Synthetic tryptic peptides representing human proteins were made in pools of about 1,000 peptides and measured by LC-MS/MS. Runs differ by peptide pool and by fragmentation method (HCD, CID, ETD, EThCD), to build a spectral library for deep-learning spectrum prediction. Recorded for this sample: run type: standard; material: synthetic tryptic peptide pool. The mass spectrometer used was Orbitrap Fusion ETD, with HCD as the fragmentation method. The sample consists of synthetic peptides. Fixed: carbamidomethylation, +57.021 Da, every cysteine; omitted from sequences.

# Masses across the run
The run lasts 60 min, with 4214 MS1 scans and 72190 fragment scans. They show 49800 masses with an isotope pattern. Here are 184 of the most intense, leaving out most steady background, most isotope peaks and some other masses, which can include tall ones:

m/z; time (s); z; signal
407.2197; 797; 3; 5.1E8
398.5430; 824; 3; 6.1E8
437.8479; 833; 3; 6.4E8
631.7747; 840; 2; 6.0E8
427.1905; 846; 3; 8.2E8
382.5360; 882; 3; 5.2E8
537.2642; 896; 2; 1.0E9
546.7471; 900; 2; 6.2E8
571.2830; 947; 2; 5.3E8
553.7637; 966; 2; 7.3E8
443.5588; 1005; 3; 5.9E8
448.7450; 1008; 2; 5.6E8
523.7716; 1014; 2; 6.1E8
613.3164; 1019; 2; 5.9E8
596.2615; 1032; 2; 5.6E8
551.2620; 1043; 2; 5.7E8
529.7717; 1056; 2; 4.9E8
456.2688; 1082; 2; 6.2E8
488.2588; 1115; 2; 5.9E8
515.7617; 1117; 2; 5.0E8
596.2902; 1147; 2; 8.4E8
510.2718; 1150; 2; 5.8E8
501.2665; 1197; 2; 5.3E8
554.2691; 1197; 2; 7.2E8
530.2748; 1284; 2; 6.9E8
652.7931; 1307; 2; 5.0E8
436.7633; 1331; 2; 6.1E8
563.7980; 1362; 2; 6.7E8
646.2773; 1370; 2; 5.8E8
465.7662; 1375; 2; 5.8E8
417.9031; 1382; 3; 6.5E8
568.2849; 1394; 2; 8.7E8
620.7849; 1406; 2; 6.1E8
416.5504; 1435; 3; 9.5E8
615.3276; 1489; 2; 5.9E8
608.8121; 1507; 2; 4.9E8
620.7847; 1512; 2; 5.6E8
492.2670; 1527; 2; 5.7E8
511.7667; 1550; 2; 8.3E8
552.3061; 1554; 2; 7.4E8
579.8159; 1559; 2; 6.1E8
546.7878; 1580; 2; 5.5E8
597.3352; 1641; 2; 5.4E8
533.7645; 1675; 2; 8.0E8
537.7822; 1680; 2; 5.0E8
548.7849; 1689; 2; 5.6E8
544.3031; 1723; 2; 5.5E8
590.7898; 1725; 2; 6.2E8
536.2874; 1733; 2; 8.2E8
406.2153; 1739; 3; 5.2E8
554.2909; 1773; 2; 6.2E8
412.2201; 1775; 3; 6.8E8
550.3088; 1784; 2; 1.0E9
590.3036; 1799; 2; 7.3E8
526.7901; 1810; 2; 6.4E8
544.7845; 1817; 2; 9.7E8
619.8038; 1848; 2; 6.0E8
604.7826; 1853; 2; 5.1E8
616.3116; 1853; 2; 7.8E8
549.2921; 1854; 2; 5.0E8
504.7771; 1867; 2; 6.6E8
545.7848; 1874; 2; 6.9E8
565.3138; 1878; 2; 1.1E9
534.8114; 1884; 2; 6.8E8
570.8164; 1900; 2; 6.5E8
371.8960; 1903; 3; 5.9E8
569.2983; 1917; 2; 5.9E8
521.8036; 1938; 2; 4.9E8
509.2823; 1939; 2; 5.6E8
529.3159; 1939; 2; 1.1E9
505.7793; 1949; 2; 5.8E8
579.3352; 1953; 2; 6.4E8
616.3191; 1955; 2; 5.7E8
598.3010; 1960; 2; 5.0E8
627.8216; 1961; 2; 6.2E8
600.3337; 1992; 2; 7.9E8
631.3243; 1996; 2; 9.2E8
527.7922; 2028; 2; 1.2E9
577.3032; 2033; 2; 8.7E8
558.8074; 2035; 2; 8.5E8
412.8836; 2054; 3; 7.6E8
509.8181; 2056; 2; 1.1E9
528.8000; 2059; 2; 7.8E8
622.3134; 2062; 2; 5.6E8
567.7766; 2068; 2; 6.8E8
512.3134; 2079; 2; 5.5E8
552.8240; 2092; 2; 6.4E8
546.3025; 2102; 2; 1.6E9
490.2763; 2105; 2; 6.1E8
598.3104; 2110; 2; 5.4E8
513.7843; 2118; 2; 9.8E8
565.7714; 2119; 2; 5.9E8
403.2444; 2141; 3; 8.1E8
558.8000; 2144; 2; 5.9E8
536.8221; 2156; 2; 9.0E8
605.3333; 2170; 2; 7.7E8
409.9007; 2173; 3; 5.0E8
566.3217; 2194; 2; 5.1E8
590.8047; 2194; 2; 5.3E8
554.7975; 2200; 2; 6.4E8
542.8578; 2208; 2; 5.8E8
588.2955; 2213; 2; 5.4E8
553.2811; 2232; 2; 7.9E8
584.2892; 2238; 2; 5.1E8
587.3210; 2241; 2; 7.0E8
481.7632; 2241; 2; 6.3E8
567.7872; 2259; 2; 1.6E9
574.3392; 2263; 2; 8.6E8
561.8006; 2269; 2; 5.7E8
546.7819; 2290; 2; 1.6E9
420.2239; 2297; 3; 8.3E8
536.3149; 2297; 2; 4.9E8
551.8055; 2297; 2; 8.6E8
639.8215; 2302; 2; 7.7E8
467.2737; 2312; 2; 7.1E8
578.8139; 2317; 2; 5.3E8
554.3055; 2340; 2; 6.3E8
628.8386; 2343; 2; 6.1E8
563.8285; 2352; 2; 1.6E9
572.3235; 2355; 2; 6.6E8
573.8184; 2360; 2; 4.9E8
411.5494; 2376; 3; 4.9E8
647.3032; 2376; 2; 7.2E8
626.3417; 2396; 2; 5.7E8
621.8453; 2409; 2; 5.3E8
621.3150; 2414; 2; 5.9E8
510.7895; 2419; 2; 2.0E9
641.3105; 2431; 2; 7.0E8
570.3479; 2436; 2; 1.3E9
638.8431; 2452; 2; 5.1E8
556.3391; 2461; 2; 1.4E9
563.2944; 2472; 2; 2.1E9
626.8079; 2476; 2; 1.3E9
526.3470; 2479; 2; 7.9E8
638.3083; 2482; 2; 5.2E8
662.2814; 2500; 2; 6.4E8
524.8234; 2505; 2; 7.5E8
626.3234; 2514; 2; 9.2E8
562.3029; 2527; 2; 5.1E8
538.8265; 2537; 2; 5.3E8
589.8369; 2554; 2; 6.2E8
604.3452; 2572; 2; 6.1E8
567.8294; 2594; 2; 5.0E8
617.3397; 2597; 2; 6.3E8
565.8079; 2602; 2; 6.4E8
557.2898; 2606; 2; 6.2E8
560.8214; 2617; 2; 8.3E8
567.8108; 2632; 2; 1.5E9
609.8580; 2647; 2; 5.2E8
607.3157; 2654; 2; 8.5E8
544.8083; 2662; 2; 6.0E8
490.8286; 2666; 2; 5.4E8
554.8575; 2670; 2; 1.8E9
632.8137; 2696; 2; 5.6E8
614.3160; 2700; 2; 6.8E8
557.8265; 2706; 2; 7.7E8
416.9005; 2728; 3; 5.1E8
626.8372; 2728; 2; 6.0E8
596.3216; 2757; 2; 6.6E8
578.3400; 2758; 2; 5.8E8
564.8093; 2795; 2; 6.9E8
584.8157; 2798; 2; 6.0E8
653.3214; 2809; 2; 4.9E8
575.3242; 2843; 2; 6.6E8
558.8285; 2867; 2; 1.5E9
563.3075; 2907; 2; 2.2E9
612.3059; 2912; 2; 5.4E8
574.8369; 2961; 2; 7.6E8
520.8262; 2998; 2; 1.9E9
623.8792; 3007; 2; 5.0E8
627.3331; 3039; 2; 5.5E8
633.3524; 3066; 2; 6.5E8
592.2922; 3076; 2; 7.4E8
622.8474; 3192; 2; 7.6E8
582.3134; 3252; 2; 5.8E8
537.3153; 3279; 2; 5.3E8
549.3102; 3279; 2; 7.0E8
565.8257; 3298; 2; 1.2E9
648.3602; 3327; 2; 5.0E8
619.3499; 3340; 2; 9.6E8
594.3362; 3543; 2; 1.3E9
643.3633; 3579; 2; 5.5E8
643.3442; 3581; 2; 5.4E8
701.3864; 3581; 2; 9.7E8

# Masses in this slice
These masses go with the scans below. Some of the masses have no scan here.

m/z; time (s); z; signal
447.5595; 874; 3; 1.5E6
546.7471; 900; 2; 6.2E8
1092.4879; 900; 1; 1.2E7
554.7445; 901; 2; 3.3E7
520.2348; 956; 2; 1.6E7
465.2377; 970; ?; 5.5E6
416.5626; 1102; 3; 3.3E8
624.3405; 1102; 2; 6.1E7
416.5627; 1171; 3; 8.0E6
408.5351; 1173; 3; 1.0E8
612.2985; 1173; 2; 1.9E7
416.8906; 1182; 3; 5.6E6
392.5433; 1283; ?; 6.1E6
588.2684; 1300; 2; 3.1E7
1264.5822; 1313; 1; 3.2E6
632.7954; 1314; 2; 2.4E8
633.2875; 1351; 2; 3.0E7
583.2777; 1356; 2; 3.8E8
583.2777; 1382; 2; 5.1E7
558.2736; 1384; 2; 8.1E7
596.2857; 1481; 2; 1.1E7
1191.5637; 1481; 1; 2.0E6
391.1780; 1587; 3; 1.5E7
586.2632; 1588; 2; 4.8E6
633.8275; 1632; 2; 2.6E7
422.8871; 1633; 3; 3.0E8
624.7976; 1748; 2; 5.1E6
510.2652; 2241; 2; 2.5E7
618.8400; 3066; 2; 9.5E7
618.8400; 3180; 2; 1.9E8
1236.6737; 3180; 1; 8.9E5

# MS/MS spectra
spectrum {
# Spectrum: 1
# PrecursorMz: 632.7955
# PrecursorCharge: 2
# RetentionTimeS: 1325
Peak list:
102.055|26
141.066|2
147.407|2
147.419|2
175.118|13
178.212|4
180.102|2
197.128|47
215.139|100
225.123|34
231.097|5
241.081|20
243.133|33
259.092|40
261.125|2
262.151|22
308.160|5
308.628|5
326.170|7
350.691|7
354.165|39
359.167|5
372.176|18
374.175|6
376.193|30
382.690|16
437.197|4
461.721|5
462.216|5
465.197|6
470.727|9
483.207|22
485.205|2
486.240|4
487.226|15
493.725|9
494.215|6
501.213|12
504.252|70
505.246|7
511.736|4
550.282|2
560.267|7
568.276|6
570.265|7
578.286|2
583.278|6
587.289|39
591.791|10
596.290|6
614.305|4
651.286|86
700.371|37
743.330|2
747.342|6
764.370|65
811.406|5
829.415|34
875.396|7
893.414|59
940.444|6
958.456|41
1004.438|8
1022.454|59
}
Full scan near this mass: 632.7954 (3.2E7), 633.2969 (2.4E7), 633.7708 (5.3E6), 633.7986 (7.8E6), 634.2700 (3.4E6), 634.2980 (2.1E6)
Peptide matches:
  ELEELM[+15.9949]QNSR [99%]
Ions assigned: 102.06 a1; 175.12 y1; 215.14 a2; 225.12 b2-H2O; 231.10 internal EE-CO; 241.08 internal EE-H2O; 243.13 b2; 259.09 internal EE; 261.13 internal LM[+15.9949]; 262.15 y2; 350.69 y6-CH4SO^2; 354.17 b3-H2O; 359.17 y3-NH3; 372.18 b3; 374.18 y6-NH3^2; 376.19 y3; 382.69 y6^2; 483.21 b4-H2O; 486.24 y4-H2O; 487.23 y4-NH3; 504.25 y4; 505.25 y4 13C; 511.74 y8^2; 568.28 y9^2; 587.29 y5-CH4SO; 596.29 b5-H2O; 614.31 b5; 651.29 y5; 700.37 y6-CH4SO; 743.33 b6-H2O; 747.34 y6-NH3; 764.37 y6; 829.42 y7-CH4SO; 875.40 y7-H2O; 893.41 y7; 958.46 y8-CH4SO; 1004.44 y8-H2O; 1022.45 y8

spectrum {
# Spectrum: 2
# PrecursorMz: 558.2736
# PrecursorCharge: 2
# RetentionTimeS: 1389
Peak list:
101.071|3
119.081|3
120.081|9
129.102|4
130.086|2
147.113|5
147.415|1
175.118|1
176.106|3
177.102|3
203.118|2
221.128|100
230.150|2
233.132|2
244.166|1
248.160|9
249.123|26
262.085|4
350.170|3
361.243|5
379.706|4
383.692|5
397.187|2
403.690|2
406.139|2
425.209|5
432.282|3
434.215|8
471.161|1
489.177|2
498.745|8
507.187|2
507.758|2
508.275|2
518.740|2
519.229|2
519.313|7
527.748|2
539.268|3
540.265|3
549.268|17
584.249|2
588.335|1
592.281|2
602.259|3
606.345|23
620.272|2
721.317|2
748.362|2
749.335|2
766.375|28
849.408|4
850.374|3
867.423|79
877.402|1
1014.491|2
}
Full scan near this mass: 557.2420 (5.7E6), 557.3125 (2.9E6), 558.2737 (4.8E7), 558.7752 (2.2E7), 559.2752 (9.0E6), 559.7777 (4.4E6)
Peptide matches:
  TFTCSSALTK [99%]
Ions assigned: 120.08 imm(F); 129.10 y1-H2O; 130.09 y1-NH3; 147.11 y1; 221.13 a2; 230.15 y2-H2O; 248.16 y2; 249.12 b2; 262.09 internal TC; 350.17 b3; 361.24 y3; 383.69 y7^2; 406.14 internal CSSA; 425.21 y8-H2O^2; 432.28 y4; 434.22 y8^2; 498.75 y9-H2O^2; 519.31 y5; 549.27 precursor-H2O^2; 588.34 y6-H2O; 606.35 y6; 748.36 y7-H2O; 766.38 y7; 849.41 y8-H2O; 850.37 b8-H2O; 867.42 y8; 1014.49 y9

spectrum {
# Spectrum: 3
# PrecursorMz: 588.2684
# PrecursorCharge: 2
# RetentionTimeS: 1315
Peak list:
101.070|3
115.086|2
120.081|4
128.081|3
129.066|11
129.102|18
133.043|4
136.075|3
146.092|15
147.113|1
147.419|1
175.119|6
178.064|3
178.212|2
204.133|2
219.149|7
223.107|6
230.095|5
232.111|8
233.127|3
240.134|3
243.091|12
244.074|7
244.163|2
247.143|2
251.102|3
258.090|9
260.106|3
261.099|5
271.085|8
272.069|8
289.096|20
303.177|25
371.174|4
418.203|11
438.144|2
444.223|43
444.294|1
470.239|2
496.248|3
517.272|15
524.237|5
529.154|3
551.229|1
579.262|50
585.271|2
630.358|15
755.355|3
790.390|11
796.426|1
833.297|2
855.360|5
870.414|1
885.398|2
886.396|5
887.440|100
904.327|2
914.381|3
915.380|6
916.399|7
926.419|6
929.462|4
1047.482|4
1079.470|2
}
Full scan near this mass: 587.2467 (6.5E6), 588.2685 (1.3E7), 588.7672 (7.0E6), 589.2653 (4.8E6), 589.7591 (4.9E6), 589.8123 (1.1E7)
Peptide matches:
  QCPCLVDGAR [99%]
Ions assigned: 101.07 a1; 129.07 internal GA; 133.04 imm(C(cam)); 175.12 y1; 230.10 internal CP-CO; 258.09 internal CP; 261.10 a2; 271.09 b2-H2O; 272.07 b2-NH3; 289.10 b2; 303.18 y3; 371.17 internal PCL; 418.20 y4; 444.22 y8^2; 470.24 internal PCLV; 517.27 y5; 524.24 y9^2; 529.15 b4-NH3; 579.26 precursor-H2O^2; 585.27 internal PCLVD; 630.36 y6; 790.39 y7; 870.41 y8-NH3; 887.44 y8

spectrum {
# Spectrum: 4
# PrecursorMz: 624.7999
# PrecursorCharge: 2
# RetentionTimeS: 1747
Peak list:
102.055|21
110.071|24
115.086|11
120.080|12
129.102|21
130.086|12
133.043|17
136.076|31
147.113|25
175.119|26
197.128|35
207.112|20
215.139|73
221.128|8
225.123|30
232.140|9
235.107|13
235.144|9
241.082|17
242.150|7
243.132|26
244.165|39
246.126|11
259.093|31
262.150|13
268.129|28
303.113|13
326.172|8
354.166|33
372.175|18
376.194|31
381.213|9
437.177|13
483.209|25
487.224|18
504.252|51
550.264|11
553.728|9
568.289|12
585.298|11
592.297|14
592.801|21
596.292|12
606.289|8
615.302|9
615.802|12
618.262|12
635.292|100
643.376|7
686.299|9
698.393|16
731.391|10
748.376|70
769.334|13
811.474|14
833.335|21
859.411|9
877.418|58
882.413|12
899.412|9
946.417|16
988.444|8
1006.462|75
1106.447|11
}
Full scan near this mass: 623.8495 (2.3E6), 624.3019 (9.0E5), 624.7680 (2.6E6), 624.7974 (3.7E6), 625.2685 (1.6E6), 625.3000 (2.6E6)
Compared with scan 1, this peptide measures about 15.99 Da lighter. Shared peaks include that scan's b2, b3, y1, y2, y3 and y4. Shifted by that mass: that scan's y5 to 635.29, y6 to 748.38, y7 to 877.42, y8 to 1006.46.
Peptide matches:
  ELEELMQNSR [99%]
Ions assigned: 102.06 a1; 175.12 y1; 215.14 a2; 225.12 b2-H2O; 241.08 internal EE-H2O; 243.13 b2; 259.09 internal EE; 262.15 y2; 354.17 b3-H2O; 372.18 b3; 376.19 y3; 483.21 b4-H2O; 487.22 y4-NH3; 504.25 y4; 596.29 b5-H2O; 618.26 y5-NH3; 635.29 y5; 748.38 y6; 859.41 y7-H2O; 877.42 y7; 988.44 y8-H2O; 1006.46 y8

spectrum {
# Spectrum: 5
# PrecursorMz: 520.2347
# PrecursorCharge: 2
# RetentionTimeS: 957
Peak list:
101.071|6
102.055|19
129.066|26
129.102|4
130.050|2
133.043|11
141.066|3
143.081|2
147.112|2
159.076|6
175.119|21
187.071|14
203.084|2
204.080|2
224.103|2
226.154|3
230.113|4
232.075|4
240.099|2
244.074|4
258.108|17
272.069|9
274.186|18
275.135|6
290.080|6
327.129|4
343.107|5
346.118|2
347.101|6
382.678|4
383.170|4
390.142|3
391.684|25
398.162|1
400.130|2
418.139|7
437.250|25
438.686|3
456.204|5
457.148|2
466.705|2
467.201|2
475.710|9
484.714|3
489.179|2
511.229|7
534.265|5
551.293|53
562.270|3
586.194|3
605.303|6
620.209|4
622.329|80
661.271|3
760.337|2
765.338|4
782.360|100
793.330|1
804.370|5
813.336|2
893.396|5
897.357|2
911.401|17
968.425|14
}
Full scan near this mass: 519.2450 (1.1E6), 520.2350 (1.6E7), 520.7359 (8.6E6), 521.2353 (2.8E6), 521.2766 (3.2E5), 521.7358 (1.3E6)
Peptide matches:
  AGECANYVR [99%]
Ions assigned: 101.07 a2; 102.06 imm(E); 129.07 b2; 133.04 imm(C(cam)); 159.08 internal GE-CO; 175.12 y1; 187.07 internal GE; 204.08 internal CA-CO; 230.11 a3; 232.08 internal CA; 240.10 b3-H2O; 258.11 b3; 272.07 internal EC-H2O; 274.19 y2; 290.08 internal EC; 346.12 internal CAN; 347.10 internal GEC; 383.17 y6-NH3^2; 390.14 a4; 391.68 y6^2; 400.13 b4-H2O; 418.14 b4; 437.25 y3; 456.20 y7^2; 475.71 y8-H2O^2; 484.71 y8^2; 489.18 b5; 511.23 precursor-H2O^2; 534.27 y4-NH3; 551.29 y4; 586.19 b6-NH3; 605.30 y5-NH3; 622.33 y5; 765.34 y6-NH3; 782.36 y6; 893.40 y7-H2O; 911.40 y7; 968.43 y8

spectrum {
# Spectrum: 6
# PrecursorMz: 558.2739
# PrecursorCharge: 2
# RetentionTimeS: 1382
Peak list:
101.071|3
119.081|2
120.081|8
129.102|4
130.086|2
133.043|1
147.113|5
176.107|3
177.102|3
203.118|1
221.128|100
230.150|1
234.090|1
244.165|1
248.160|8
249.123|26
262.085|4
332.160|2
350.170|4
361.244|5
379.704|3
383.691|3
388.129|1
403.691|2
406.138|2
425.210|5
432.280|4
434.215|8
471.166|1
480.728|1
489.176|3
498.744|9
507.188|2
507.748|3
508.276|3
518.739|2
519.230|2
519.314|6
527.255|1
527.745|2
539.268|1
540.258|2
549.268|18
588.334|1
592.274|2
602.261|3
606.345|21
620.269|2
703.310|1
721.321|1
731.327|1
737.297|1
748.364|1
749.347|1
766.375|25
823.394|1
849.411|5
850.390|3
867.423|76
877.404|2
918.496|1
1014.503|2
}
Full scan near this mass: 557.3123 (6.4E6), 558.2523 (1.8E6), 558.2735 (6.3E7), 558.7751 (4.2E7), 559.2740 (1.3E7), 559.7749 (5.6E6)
The same precursor as scan 2 and at about the same time. Recurring here: scan 2's y3, y4, y5, y6, y7, y7^2, y8 and y8^2.
Peptide matches:
  TFTCSSALTK [99%]
Ions assigned: 120.08 imm(F); 129.10 y1-H2O; 130.09 y1-NH3; 133.04 imm(C(cam)); 147.11 y1; 221.13 a2; 230.15 y2-H2O; 234.09 internal TC-CO; 248.16 y2; 249.12 b2; 262.09 internal TC; 332.16 b3-H2O; 350.17 b3; 361.24 y3; 383.69 y7^2; 406.14 internal CSSA; 425.21 y8-H2O^2; 432.28 y4; 434.22 y8^2; 498.74 y9-H2O^2; 507.75 y9^2; 519.31 y5; 549.27 precursor-H2O^2; 588.33 y6-H2O; 606.35 y6; 737.30 b7-H2O; 748.36 y7-H2O; 749.35 y7-NH3; 766.38 y7; 849.41 y8-H2O; 867.42 y8

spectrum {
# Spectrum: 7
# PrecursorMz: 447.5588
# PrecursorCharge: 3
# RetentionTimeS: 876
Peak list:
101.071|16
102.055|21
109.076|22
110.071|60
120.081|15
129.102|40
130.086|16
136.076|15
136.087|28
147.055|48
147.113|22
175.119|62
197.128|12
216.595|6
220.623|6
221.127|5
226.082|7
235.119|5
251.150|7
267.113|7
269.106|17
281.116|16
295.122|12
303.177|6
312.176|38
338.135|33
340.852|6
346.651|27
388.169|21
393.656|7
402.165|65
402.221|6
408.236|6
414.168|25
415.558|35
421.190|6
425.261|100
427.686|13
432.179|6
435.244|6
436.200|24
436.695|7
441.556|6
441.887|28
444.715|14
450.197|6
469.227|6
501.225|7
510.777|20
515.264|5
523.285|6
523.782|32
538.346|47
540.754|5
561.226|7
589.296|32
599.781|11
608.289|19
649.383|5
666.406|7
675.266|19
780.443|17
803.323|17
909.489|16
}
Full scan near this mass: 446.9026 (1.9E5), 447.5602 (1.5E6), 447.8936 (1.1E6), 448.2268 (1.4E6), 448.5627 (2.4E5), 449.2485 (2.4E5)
Peptide matches:
  [+26.0157]-HMHENQIIHR [80%]
Ions assigned: 101.07 imm(Q); 102.06 imm(E); 110.07 imm(H); 136.09 a1; 175.12 y1; 216.60 b3^2; 251.15 internal IH; 267.11 internal HE; 269.11 internal MH; 281.12 b4^2; 295.12 b2; 312.18 y2; 338.14 b5^2; 393.66 b6-NH3^2; 402.17 b6^2; 408.24 y3-NH3; 414.17 b3-H2O; 425.26 y3; 432.18 b3; 441.56 precursor-H2O^3; 441.89 precursor-NH3^3; 450.20 b7-NH3^2; 523.78 y8^2; 538.35 y4; 561.23 b4; 589.30 y9^2; 649.38 y5-NH3; 666.41 y5; 675.27 b5; 780.44 y6; 803.32 b6; 909.49 y7

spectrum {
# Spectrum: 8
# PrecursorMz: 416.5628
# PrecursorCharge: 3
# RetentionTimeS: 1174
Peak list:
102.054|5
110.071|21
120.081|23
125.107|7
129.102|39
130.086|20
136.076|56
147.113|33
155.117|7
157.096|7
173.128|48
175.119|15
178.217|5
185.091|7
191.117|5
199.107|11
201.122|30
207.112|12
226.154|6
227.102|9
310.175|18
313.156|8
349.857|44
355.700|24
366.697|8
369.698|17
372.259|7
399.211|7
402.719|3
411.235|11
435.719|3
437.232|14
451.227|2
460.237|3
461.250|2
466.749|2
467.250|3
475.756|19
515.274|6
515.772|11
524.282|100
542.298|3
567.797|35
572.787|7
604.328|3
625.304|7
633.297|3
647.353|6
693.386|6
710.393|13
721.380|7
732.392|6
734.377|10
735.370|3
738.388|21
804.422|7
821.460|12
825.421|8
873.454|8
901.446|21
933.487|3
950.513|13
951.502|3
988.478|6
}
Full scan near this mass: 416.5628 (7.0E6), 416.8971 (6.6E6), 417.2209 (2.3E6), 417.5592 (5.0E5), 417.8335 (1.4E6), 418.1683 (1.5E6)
Peptide matches:
  LSPEQRNLYK [99%]
Ions assigned: 102.05 imm(E); 129.10 y1-H2O; 130.09 y1-NH3; 136.08 imm(Y); 147.11 y1; 157.10 internal SP-CO; 173.13 a2; 185.09 internal SP; 199.11 internal PE-CO; 201.12 b2; 227.10 internal PE; 310.18 y2; 349.86 y8^3; 399.21 internal QRN; 402.72 y6-NH3^2; 411.24 y6^2; 466.75 y7-H2O^2; 467.25 y7-H2O^2 13C; 475.76 y7^2; 515.27 y8-H2O^2; 515.77 y8-NH3^2; 524.28 y8^2; 567.80 y9^2; 625.30 internal PEQRN; 738.39 internal PEQRNL; 821.46 y6; 825.42 b7; 933.49 y7-NH3; 950.51 y7; 951.50 y7 13C

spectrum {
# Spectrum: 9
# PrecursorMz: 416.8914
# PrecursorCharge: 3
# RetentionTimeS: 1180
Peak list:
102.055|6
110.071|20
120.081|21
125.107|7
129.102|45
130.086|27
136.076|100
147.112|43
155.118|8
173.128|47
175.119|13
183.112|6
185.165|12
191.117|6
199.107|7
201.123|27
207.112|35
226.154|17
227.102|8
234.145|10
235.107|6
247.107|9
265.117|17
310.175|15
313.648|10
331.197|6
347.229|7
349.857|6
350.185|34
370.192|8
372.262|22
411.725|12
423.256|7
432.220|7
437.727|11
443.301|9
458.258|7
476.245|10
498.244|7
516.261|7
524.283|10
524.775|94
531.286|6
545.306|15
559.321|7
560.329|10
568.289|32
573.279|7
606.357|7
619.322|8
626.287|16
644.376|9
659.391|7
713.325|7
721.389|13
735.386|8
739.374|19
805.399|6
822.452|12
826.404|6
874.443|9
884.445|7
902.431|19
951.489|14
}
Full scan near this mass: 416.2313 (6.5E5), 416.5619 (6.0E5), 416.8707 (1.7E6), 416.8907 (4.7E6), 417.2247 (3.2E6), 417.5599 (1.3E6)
Compared with scan 8, the neutral mass is about 0.99 Da heavier. Shared peaks include scan 8's b2, y1 and y2. Shifted by that mass, divided by the ion's charge: scan 8's b7 to 826.40, y6 to 822.45, y6^2 to 411.73, y7 to 951.49, y7^2 to 476.25.
Peptide matches:
  LSPEQRN[+0.9840]LYK [80%]
  LSPEQ[+0.9840]RNLYK [15%]
Ions assigned, assuming the first: 102.06 imm(E); 129.10 y1-H2O; 130.09 y1-NH3; 136.08 imm(Y); 147.11 y1; 173.13 a2; 183.11 b2-H2O; 199.11 internal PE-CO; 201.12 b2; 227.10 internal PE; 310.18 y2; 350.19 y8^3; 411.73 y6^2; 423.26 y3; 476.25 y7^2; 516.26 y8-NH3^2; 524.78 y8^2; 568.29 y9^2; 626.29 internal PEQRN[+0.9840]; 739.37 internal PEQRN[+0.9840]L; 822.45 y6; 826.40 b7; 951.49 y7

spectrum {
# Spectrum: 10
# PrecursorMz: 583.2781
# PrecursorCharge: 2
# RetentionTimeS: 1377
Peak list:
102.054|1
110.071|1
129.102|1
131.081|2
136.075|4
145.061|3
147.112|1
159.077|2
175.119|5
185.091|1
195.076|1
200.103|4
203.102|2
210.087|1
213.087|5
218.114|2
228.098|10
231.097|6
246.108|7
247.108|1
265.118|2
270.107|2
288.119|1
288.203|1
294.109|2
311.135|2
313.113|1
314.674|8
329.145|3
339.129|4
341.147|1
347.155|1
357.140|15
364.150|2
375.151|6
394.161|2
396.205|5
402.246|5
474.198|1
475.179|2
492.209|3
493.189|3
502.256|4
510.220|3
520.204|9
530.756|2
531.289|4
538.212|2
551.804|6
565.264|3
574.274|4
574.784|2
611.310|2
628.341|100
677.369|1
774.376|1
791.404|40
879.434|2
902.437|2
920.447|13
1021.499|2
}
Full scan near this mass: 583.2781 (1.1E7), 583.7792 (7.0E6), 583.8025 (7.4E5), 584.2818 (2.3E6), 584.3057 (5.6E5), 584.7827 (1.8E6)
Peptide matches:
  SGTEYPENLR [99%]
Ions assigned: 102.05 imm(E); 131.08 internal GT-CO; 136.08 imm(Y); 145.06 b2; 159.08 internal GT; 175.12 y1; 203.10 internal TE-CO; 213.09 internal TE-H2O; 218.11 a3; 228.10 b3-H2O; 231.10 internal TE; 246.11 b3; 247.11 b3 13C; 270.11 internal GTE-H2O; 288.12 internal GTE; 288.20 y2; 314.67 y5^2; 341.15 internal PEN; 347.16 a4; 357.14 b4-H2O; 375.15 b4; 394.16 internal TEY; 396.21 y6^2; 402.25 y3; 510.22 a5; 520.20 b5-H2O; 530.76 y9-H2O^2; 531.29 y4; 538.21 b5; 574.27 precursor-H2O^2; 574.78 precursor-H2O^2 13C; 611.31 y5-NH3; 628.34 y5; 774.38 y6-NH3; 791.40 y6; 902.44 y7-H2O; 920.45 y7; 1021.50 y8

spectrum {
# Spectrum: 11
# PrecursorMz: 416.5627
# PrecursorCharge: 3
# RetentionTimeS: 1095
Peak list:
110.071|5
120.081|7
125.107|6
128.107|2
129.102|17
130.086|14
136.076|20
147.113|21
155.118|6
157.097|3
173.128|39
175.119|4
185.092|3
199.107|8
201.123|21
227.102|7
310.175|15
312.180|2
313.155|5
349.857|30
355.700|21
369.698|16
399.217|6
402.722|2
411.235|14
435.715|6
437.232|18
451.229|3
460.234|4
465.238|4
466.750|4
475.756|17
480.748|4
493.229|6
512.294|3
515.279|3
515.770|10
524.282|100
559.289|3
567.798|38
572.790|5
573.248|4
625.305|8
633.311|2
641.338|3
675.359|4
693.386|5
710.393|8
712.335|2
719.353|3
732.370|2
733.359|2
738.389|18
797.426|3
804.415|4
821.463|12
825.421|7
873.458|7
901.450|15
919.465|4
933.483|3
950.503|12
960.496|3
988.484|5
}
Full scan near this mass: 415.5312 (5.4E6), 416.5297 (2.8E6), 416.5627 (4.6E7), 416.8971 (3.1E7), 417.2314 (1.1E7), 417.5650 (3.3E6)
The same precursor as scan 8. Recurring here: scan 8's y2, y6, y6^2, y7, y7^2, y8^2, y8^3 and y9^2.
Peptide matches:
  LSPEQRNLYK [99%]
Ions assigned: 129.10 y1-H2O; 130.09 y1-NH3; 136.08 imm(Y); 147.11 y1; 157.10 internal SP-CO; 173.13 a2; 185.09 internal SP; 199.11 internal PE-CO; 201.12 b2; 227.10 internal PE; 310.18 y2; 349.86 y8^3; 402.72 y6-NH3^2; 411.24 y6^2; 466.75 y7-H2O^2; 475.76 y7^2; 512.29 internal QRNL; 515.28 y8-H2O^2; 515.77 y8-NH3^2; 524.28 y8^2; 559.29 y9-NH3^2; 567.80 y9^2; 625.31 internal PEQRN; 738.39 internal PEQRNL; 797.43 a7; 821.46 y6; 825.42 b7; 933.48 y7-NH3; 950.50 y7

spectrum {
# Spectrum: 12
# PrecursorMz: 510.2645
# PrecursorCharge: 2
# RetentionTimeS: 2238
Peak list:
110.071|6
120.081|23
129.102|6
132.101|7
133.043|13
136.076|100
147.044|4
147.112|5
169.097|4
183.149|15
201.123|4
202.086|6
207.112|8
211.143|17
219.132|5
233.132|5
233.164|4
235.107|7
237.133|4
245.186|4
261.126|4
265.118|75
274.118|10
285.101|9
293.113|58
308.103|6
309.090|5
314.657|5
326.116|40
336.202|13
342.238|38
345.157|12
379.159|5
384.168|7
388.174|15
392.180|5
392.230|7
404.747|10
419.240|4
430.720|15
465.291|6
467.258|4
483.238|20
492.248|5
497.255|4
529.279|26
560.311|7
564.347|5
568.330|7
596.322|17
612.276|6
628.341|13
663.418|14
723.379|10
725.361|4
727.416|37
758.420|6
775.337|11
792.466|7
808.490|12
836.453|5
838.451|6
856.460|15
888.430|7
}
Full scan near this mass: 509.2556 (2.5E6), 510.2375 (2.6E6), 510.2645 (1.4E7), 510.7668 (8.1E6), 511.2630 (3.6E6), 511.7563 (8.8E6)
Peptide matches:
  YEVVHM[+15.9949]LL [99%]
Ions assigned: 110.07 imm(H); 132.10 y1; 136.08 imm(Y); 233.13 internal M[+15.9949]L-CO; 237.13 internal VH; 245.19 y2; 261.13 internal M[+15.9949]L; 265.12 a2; 285.10 internal HM[+15.9949]; 293.11 b2; 314.66 b5^2; 336.20 internal VVH; 384.17 internal VHM[+15.9949]; 388.17 b6^2; 392.18 b3; 483.24 internal VVHM[+15.9949]; 497.26 internal VHM[+15.9949]L; 529.28 y4; 564.35 y5-CH4SO; 628.34 y5; 663.42 y6-CH4SO; 727.42 y6; 775.34 b6; 792.47 y7-CH4SO; 838.45 y7-H2O; 856.46 y7; 888.43 b7

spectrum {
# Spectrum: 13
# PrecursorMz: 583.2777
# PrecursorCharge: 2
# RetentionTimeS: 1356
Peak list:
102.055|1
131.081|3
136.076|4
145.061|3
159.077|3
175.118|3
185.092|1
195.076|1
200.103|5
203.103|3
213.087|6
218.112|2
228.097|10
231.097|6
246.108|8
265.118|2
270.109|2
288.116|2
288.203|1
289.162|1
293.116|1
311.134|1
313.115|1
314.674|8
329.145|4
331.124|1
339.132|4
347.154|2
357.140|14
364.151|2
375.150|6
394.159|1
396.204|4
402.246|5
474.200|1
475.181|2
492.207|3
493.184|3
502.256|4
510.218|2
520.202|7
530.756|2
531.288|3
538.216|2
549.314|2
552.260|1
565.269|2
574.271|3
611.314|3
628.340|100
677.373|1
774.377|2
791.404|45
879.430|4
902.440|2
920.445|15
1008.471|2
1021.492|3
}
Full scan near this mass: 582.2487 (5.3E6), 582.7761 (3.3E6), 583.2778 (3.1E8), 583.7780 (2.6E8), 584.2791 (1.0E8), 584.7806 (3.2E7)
The same precursor as scan 10 and at about the same time. Shared peaks include scan 10's y3, y4, y5, y5^2, y6, y6^2, y7 and y8.
Peptide matches:
  SGTEYPENLR [99%]
Ions assigned: 102.06 imm(E); 136.08 imm(Y); 145.06 b2; 175.12 y1; 203.10 internal TE-CO; 213.09 internal TE-H2O; 218.11 a3; 228.10 b3-H2O; 231.10 internal TE; 246.11 b3; 265.12 internal EY-CO; 288.20 y2; 293.12 internal EY; 314.67 y5^2; 347.15 a4; 357.14 b4-H2O; 375.15 b4; 394.16 internal TEY; 396.20 y6^2; 402.25 y3; 510.22 a5; 520.20 b5-H2O; 530.76 y9-H2O^2; 531.29 y4; 538.22 b5; 574.27 precursor-H2O^2; 611.31 y5-NH3; 628.34 y5; 774.38 y6-NH3; 791.40 y6; 902.44 y7-H2O; 920.45 y7; 1021.49 y8
Looks chimeric with: SAESDQFINR, charge 2, m/z 583.78; its peaks: 159.08 b2; 288.12 b3; 289.16 y2; 549.31 y4; 677.37 y5; 879.43 y7; 1008.47 y8

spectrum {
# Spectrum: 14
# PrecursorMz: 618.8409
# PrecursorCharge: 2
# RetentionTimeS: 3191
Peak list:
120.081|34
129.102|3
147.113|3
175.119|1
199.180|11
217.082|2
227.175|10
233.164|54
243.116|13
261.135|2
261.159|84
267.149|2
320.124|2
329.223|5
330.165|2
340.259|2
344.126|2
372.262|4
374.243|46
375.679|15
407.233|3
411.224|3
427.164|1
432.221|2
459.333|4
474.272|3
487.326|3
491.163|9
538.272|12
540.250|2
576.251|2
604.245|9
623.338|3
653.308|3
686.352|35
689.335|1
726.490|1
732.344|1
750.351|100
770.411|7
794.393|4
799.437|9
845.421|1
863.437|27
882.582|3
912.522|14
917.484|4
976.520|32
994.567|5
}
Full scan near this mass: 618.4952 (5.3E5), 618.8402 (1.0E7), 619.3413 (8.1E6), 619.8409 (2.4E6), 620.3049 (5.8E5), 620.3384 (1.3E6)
Peptide matches:
  FLLLPDMM[+15.9949]IK [90%]
  FLLLPDM[+15.9949]MIK [5%]
Ions assigned, assuming the first: 120.08 imm(F); 129.10 y1-H2O; 147.11 y1; 199.18 internal LL-CO; 227.18 internal LL; 233.16 a2; 261.16 b2; 340.26 internal LLL; 344.13 internal PDM; 374.24 b3; 375.68 y6^2; 407.23 y3; 432.22 y7^2; 459.33 a4; 474.27 y4-CH4SO; 487.33 b4; 491.16 internal PDMM[+15.9949]; 538.27 y4; 604.25 internal PDMM[+15.9949]I; 686.35 y6-CH4SO; 732.34 y6-H2O; 750.35 y6; 799.44 y7-CH4SO; 845.42 y7-H2O; 863.44 y7; 912.52 y8-CH4SO; 976.52 y8

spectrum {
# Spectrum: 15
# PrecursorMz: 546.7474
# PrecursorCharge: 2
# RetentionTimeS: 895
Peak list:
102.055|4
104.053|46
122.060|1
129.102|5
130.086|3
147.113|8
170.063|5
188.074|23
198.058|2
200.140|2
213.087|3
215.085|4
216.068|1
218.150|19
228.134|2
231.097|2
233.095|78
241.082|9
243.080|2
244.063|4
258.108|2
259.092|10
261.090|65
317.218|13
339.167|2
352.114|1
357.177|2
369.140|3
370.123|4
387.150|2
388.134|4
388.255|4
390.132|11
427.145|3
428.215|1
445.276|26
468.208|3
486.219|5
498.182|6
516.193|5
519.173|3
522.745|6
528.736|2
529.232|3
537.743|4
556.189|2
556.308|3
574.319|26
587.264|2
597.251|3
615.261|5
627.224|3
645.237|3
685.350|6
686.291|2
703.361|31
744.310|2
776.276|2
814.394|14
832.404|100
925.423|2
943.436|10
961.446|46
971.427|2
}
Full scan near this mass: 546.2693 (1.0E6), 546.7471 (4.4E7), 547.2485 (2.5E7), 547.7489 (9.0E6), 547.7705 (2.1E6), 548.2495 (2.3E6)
Peptide matches:
  MEEEEGAVAK [99%]
Ions assigned: 102.06 imm(E); 104.05 imm(M); 129.10 y1-H2O; 130.09 y1-NH3; 147.11 y1; 200.14 y2-H2O; 218.15 y2; 228.13 internal GAV; 231.10 internal EE-CO; 233.10 a2; 241.08 internal EE-H2O; 243.08 b2-H2O; 258.11 internal EGA; 259.09 internal EE; 261.09 b2; 317.22 y3; 357.18 internal EGAV; 370.12 internal EEE-H2O; 387.15 internal EEGA; 388.13 internal EEE; 388.26 y4; 390.13 b3; 445.28 y5; 519.17 b4; 537.74 precursor-H2O^2; 556.31 y6-H2O; 574.32 y6; 685.35 y7-H2O; 703.36 y7; 776.28 b7; 814.39 y8-H2O; 832.40 y8; 943.44 y9-H2O; 961.45 y9

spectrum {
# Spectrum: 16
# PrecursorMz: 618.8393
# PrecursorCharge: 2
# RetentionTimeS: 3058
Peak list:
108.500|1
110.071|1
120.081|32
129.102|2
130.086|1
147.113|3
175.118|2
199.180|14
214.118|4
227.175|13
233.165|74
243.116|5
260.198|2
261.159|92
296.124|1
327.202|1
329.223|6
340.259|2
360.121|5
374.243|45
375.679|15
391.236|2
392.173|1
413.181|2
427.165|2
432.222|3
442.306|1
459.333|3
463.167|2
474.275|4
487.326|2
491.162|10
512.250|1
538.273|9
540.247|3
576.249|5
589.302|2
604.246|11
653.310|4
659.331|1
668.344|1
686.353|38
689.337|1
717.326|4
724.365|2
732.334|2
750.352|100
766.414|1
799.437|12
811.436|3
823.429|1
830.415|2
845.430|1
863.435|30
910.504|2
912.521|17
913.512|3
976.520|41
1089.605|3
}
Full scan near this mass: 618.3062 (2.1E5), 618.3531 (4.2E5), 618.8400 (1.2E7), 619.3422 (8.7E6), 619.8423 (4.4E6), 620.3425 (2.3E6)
Same precursor as scan 14, but 2 min earlier. A modification may sit on another residue here, which would move the fragments between the two sites. Shared peaks include scan 14's b4, y1, y4, y6, y6^2, y7, y7^2 and y8.
Peptide matches:
  FLLLPDM[+15.9949]MIK [85%]
  FLLLPDMM[+15.9949]IK [15%]
Ions assigned, assuming the first: 120.08 imm(F); 129.10 y1-H2O; 130.09 y1-NH3; 147.11 y1; 199.18 internal LL-CO; 227.18 internal LL; 233.17 a2; 260.20 y2; 261.16 b2; 340.26 internal LLL; 360.12 internal PDM[+15.9949]; 374.24 b3; 375.68 y6^2; 391.24 y3; 392.17 internal M[+15.9949]MI; 432.22 y7^2; 459.33 a4; 474.28 y4-CH4SO; 487.33 b4; 491.16 internal PDM[+15.9949]M; 538.27 y4; 589.30 y5-CH4SO; 604.25 internal PDM[+15.9949]MI; 686.35 y6-CH4SO; 732.33 y6-H2O; 750.35 y6; 799.44 y7-CH4SO; 845.43 y7-H2O; 863.44 y7; 912.52 y8-CH4SO; 913.51 y8-CH4SO 13C; 976.52 y8; 1089.61 y9

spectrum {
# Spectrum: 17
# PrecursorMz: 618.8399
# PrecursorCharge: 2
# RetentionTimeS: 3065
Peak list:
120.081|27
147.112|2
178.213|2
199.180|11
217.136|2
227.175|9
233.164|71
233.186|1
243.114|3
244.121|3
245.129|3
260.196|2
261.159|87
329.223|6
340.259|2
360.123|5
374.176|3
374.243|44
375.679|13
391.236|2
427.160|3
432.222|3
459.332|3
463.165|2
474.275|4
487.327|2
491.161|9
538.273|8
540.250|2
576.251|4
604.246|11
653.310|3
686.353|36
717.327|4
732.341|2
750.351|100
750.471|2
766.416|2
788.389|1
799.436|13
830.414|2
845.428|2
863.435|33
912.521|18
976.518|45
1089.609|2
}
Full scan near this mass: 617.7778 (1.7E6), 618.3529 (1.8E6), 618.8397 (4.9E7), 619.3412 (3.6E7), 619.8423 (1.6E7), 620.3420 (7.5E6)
Same precursor as scan 16 and at about the same time. Shared peaks include that scan's y3, y4, y6, y6^2, y7, y7^2, y8 and y9.
Peptide matches:
  FLLLPDM[+15.9949]MIK [85%]
  FLLLPDMM[+15.9949]IK [15%]
Ions assigned, assuming the first: 120.08 imm(F); 147.11 y1; 199.18 internal LL-CO; 217.14 internal MI-CO; 227.18 internal LL; 233.16 a2; 245.13 internal MI; 260.20 y2; 261.16 b2; 340.26 internal LLL; 360.12 internal PDM[+15.9949]; 374.24 b3; 375.68 y6^2; 391.24 y3; 432.22 y7^2; 459.33 a4; 474.28 y4-CH4SO; 487.33 b4; 491.16 internal PDM[+15.9949]M; 538.27 y4; 604.25 internal PDM[+15.9949]MI; 686.35 y6-CH4SO; 732.34 y6-H2O; 750.35 y6; 799.44 y7-CH4SO; 845.43 y7-H2O; 863.44 y7; 912.52 y8-CH4SO; 976.52 y8; 1089.61 y9

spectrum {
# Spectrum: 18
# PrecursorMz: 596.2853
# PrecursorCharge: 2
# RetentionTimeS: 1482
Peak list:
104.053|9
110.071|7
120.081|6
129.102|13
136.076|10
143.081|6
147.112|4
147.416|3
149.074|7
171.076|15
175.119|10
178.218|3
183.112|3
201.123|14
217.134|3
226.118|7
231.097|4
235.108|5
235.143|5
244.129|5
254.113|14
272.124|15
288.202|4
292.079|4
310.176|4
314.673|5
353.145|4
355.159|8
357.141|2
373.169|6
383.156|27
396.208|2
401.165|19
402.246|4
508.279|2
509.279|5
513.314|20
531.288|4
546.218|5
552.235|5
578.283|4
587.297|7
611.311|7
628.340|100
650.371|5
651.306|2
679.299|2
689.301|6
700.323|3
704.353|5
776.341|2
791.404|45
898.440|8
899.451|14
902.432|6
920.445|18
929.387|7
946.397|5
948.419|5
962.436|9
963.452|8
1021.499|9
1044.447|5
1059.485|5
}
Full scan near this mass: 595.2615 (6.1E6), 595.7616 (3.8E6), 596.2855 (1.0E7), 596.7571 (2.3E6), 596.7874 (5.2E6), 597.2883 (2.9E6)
Against scan 10, this peptide measures about 26.01 Da heavier. Recurring here: scan 10's y3, y4, y5, y5^2, y6, y6^2, y7 and y8. Shifted by that mass: scan 10's b2 to 171.08, b3 to 272.12, b4 to 401.17.
Peptide matches:
  [+26.0157]-SGTEYPENLR [85%]
Ions assigned: 136.08 imm(Y); 143.08 a2; 171.08 b2; 175.12 y1; 231.10 internal TE; 244.13 a3; 254.11 b3-H2O; 272.12 b3; 288.20 y2; 314.67 y5^2; 373.17 a4; 383.16 b4-H2O; 396.21 y6^2; 401.17 b4; 402.25 y3; 531.29 y4; 546.22 b5-H2O; 611.31 y5-NH3; 628.34 y5; 791.40 y6; 902.43 y7-H2O; 920.45 y7; 1021.50 y8

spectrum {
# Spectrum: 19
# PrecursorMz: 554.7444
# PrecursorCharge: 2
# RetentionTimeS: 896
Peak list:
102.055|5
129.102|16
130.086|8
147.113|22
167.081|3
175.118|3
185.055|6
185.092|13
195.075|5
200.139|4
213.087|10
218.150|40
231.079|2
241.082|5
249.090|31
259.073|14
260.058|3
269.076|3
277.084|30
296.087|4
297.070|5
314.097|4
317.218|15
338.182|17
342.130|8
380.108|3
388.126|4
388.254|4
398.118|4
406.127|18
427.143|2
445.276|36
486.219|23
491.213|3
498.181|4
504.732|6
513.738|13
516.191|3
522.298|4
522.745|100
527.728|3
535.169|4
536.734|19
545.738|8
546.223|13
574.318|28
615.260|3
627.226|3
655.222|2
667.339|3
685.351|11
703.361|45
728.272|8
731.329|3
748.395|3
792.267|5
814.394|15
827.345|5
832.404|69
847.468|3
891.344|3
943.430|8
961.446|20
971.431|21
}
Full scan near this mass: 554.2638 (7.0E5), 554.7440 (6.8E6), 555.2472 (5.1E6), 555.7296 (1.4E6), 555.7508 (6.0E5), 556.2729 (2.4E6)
Compared with scan 15, this peptide measures about 15.99 Da heavier. Recurring here: that scan's y2, y3, y4, y5, y6, y7, y8 and y9. Moved by the same mass: that scan's b2 to 277.08, b3 to 406.13, b4 to 535.17, b7 to 792.27.
Peptide matches:
  M[+15.9949]EEEEGAVAK [99%]
Ions assigned: 102.06 imm(E); 129.10 y1-H2O; 130.09 y1-NH3; 147.11 y1; 200.14 y2-H2O; 213.09 b2-CH4SO; 218.15 y2; 249.09 a2; 259.07 b2-H2O; 277.08 b2; 317.22 y3; 342.13 b3-CH4SO; 388.25 y4; 406.13 b3; 445.28 y5; 522.75 precursor-CH4SO^2; 535.17 b4; 545.74 precursor-H2O^2; 574.32 y6; 685.35 y7-H2O; 703.36 y7; 728.27 b7-CH4SO; 792.27 b7; 814.39 y8-H2O; 827.35 b8-CH4SO; 832.40 y8; 891.34 b8; 943.43 y9-H2O; 961.45 y9

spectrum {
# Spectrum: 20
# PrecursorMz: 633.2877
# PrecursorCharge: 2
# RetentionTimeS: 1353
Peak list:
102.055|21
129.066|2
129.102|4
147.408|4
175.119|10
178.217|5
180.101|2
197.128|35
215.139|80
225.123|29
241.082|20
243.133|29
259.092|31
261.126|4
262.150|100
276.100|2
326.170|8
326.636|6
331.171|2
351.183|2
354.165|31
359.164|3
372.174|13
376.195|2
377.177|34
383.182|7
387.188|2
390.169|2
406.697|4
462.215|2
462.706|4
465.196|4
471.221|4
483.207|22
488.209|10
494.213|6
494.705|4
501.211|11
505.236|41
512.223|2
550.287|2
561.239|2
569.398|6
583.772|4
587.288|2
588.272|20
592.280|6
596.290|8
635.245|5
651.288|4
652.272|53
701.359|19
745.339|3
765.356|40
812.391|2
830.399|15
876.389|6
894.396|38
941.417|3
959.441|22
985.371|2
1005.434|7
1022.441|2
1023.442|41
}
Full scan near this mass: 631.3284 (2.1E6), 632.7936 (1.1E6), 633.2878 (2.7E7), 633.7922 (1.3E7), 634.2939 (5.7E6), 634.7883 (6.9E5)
Compared with scan 1, the neutral mass is about 0.98 Da heavier. Recurring here: that scan's b2, b3, y1 and y2. Moved by the same mass, divided by the ion's charge: scan 1's y3 to 377.18, y4 to 505.24, y5 to 652.27, y6 to 765.36, y6^2 to 383.18.
Peptide matches:
  ELEELM[+15.9949]QN[+0.9840]SR [95%]
Ions assigned: 102.06 a1; 175.12 y1; 215.14 a2; 225.12 b2-H2O; 241.08 internal EE-H2O; 243.13 b2; 259.09 internal EE; 261.13 internal LM[+15.9949]; 262.15 y2; 276.10 internal M[+15.9949]Q; 326.64 y5^2; 351.18 y6-CH4SO^2; 354.17 b3-H2O; 359.16 y3-H2O; 372.17 b3; 377.18 y3; 383.18 y6^2; 390.17 internal ELM[+15.9949]; 483.21 b4-H2O; 488.21 y4-NH3; 505.24 y4; 512.22 y8^2; 588.27 y5-CH4SO; 596.29 b5-H2O; 635.25 y5-NH3; 652.27 y5; 701.36 y6-CH4SO; 765.36 y6; 830.40 y7-CH4SO; 876.39 y7-H2O; 894.40 y7; 959.44 y8-CH4SO; 1005.43 y8-H2O; 1023.44 y8

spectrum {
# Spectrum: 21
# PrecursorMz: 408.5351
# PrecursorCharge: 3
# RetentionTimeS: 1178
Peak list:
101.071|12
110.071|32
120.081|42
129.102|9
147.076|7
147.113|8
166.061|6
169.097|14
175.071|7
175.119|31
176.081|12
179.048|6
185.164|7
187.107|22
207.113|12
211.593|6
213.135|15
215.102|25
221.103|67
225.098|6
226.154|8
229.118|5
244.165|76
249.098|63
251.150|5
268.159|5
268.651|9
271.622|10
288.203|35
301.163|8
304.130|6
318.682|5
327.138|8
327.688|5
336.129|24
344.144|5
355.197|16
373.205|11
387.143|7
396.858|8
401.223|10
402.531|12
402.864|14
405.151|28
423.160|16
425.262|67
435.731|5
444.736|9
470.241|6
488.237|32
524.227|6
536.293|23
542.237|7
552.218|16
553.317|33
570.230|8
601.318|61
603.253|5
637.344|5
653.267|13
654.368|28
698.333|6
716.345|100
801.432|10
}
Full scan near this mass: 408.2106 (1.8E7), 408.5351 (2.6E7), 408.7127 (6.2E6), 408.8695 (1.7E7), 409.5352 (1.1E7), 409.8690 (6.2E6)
Peptide matches:
  [-17.0265]-QHSSFTQHLR [99%]
Ions assigned: 101.07 imm(Q); 110.07 imm(H); 120.08 imm(F); 147.08 internal SS-CO; 175.07 internal SS; 175.12 y1; 213.14 y3^2; 221.10 a2; 225.10 internal HS; 249.10 b2; 251.15 internal HL; 268.65 y4-NH3^2; 288.20 y2; 318.68 y5-H2O^2; 327.14 b6-H2O^2; 327.69 y5^2; 336.13 b3; 401.22 y6^2; 402.53 precursor-H2O^3; 402.86 precursor-NH3^3; 405.15 b4-H2O; 423.16 b4; 425.26 y3; 435.73 y7-H2O^2; 444.74 y7^2; 536.29 y4-NH3; 542.24 a5; 552.22 b5-H2O; 553.32 y4; 570.23 b5; 637.34 y5-NH3; 653.27 b6-H2O; 654.37 y5; 801.43 y6

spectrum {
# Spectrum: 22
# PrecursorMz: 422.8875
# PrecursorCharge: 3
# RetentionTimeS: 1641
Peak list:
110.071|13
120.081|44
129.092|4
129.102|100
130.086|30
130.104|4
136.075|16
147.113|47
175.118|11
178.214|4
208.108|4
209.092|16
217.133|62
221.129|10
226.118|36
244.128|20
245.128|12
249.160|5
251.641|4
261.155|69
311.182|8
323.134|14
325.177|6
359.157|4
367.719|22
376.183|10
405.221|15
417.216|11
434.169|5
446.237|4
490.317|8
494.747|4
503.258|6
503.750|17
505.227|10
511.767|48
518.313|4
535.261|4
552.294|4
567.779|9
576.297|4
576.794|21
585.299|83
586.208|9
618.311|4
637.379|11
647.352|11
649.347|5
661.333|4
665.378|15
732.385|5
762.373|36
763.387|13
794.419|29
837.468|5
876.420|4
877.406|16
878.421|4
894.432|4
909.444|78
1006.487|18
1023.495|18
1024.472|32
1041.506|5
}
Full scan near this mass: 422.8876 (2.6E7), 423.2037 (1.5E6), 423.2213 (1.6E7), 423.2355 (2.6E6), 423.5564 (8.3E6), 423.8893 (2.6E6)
Peptide matches:
  PFTRFIEDNK [90%]
Ions assigned: 120.08 imm(F); 129.10 y1-H2O; 130.09 y1-NH3; 130.10 y1-H2O 13C; 147.11 y1; 217.13 a2; 244.13 y2-NH3; 245.13 b2; 251.64 b4^2; 261.16 y2; 325.18 b5^2; 359.16 y3-NH3; 376.18 y3; 405.22 internal FTR; 417.22 precursor-NH3^3; 446.24 b7^2; 494.75 b8-H2O^2; 503.26 y8-NH3^2; 503.75 b8^2; 505.23 y4; 511.77 y8^2; 518.31 internal TRFI; 552.29 internal FTRF; 576.30 y9-H2O^2; 576.79 y9-NH3^2; 585.30 y9^2; 618.31 y5; 649.35 b5; 1006.49 b8

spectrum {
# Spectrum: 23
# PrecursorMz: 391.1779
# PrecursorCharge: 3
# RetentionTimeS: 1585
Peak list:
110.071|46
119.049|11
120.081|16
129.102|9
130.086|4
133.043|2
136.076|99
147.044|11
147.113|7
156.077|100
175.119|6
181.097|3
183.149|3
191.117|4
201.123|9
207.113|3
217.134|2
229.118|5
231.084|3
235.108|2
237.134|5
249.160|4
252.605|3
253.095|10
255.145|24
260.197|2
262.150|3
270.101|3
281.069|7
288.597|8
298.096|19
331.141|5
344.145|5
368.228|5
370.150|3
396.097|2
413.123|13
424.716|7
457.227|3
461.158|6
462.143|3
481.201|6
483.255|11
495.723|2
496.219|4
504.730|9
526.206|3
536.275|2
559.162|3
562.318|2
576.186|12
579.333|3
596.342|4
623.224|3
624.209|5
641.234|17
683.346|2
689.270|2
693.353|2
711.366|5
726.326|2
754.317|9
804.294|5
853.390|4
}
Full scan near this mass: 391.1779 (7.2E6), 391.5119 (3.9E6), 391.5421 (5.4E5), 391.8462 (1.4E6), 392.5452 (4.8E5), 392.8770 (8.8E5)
Peptide matches:
  YCHDLDIVH [99%]
Ions assigned: 110.07 imm(H); 133.04 imm(C(cam)); 136.08 imm(Y); 156.08 y1; 201.12 internal DL-CO; 229.12 internal DL; 231.08 b3^2; 237.13 y2-H2O; 253.10 internal HD; 255.15 y2; 270.10 internal CH-CO; 288.60 b4^2; 298.10 internal CH; 344.15 internal DLD; 368.23 y3; 413.12 internal CHD; 424.72 y7^2; 457.23 internal DLDI; 461.16 b3; 481.20 internal HDLD; 483.26 y4; 495.72 y8-H2O^2; 504.73 y8^2; 526.21 internal CHDL; 576.19 b4; 596.34 y5; 689.27 b5; 693.35 y6-H2O; 711.37 y6; 804.29 b6

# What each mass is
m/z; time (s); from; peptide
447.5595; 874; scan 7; [+26.0157]-HMHENQIIHR (uncertain)
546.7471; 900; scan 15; MEEEEGAVAK
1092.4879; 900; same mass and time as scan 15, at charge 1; MEEEEGAVAK
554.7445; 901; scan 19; M[+15.9949]EEEEGAVAK
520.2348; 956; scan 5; AGECANYVR
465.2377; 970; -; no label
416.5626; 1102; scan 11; LSPEQRNLYK
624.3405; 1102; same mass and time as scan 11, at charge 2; LSPEQRNLYK
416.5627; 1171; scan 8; LSPEQRNLYK
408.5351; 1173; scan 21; [-17.0265]-QHSSFTQHLR
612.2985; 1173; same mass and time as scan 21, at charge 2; [-17.0265]-QHSSFTQHLR
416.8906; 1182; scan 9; LSPEQRN[+0.9840]LYK (site uncertain)
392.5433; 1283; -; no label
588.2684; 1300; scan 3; QCPCLVDGAR
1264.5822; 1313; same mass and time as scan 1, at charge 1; ELEELM[+15.9949]QNSR
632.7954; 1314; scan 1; ELEELM[+15.9949]QNSR
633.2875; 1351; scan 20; ELEELM[+15.9949]QN[+0.9840]SR
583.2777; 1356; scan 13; SGTEYPENLR
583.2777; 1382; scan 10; SGTEYPENLR
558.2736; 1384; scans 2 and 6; TFTCSSALTK
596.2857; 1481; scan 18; [+26.0157]-SGTEYPENLR
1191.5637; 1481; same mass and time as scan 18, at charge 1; [+26.0157]-SGTEYPENLR
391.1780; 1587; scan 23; YCHDLDIVH
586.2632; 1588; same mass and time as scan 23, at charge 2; YCHDLDIVH
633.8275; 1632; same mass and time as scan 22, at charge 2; PFTRFIEDNK
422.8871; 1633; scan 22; PFTRFIEDNK
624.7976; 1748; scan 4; ELEELMQNSR
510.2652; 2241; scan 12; YEVVHM[+15.9949]LL
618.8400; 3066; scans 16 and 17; FLLLPDM[+15.9949]MIK (site uncertain)
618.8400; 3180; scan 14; FLLLPDMM[+15.9949]IK (site uncertain)
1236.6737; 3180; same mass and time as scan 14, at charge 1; FLLLPDMM[+15.9949]IK (site uncertain)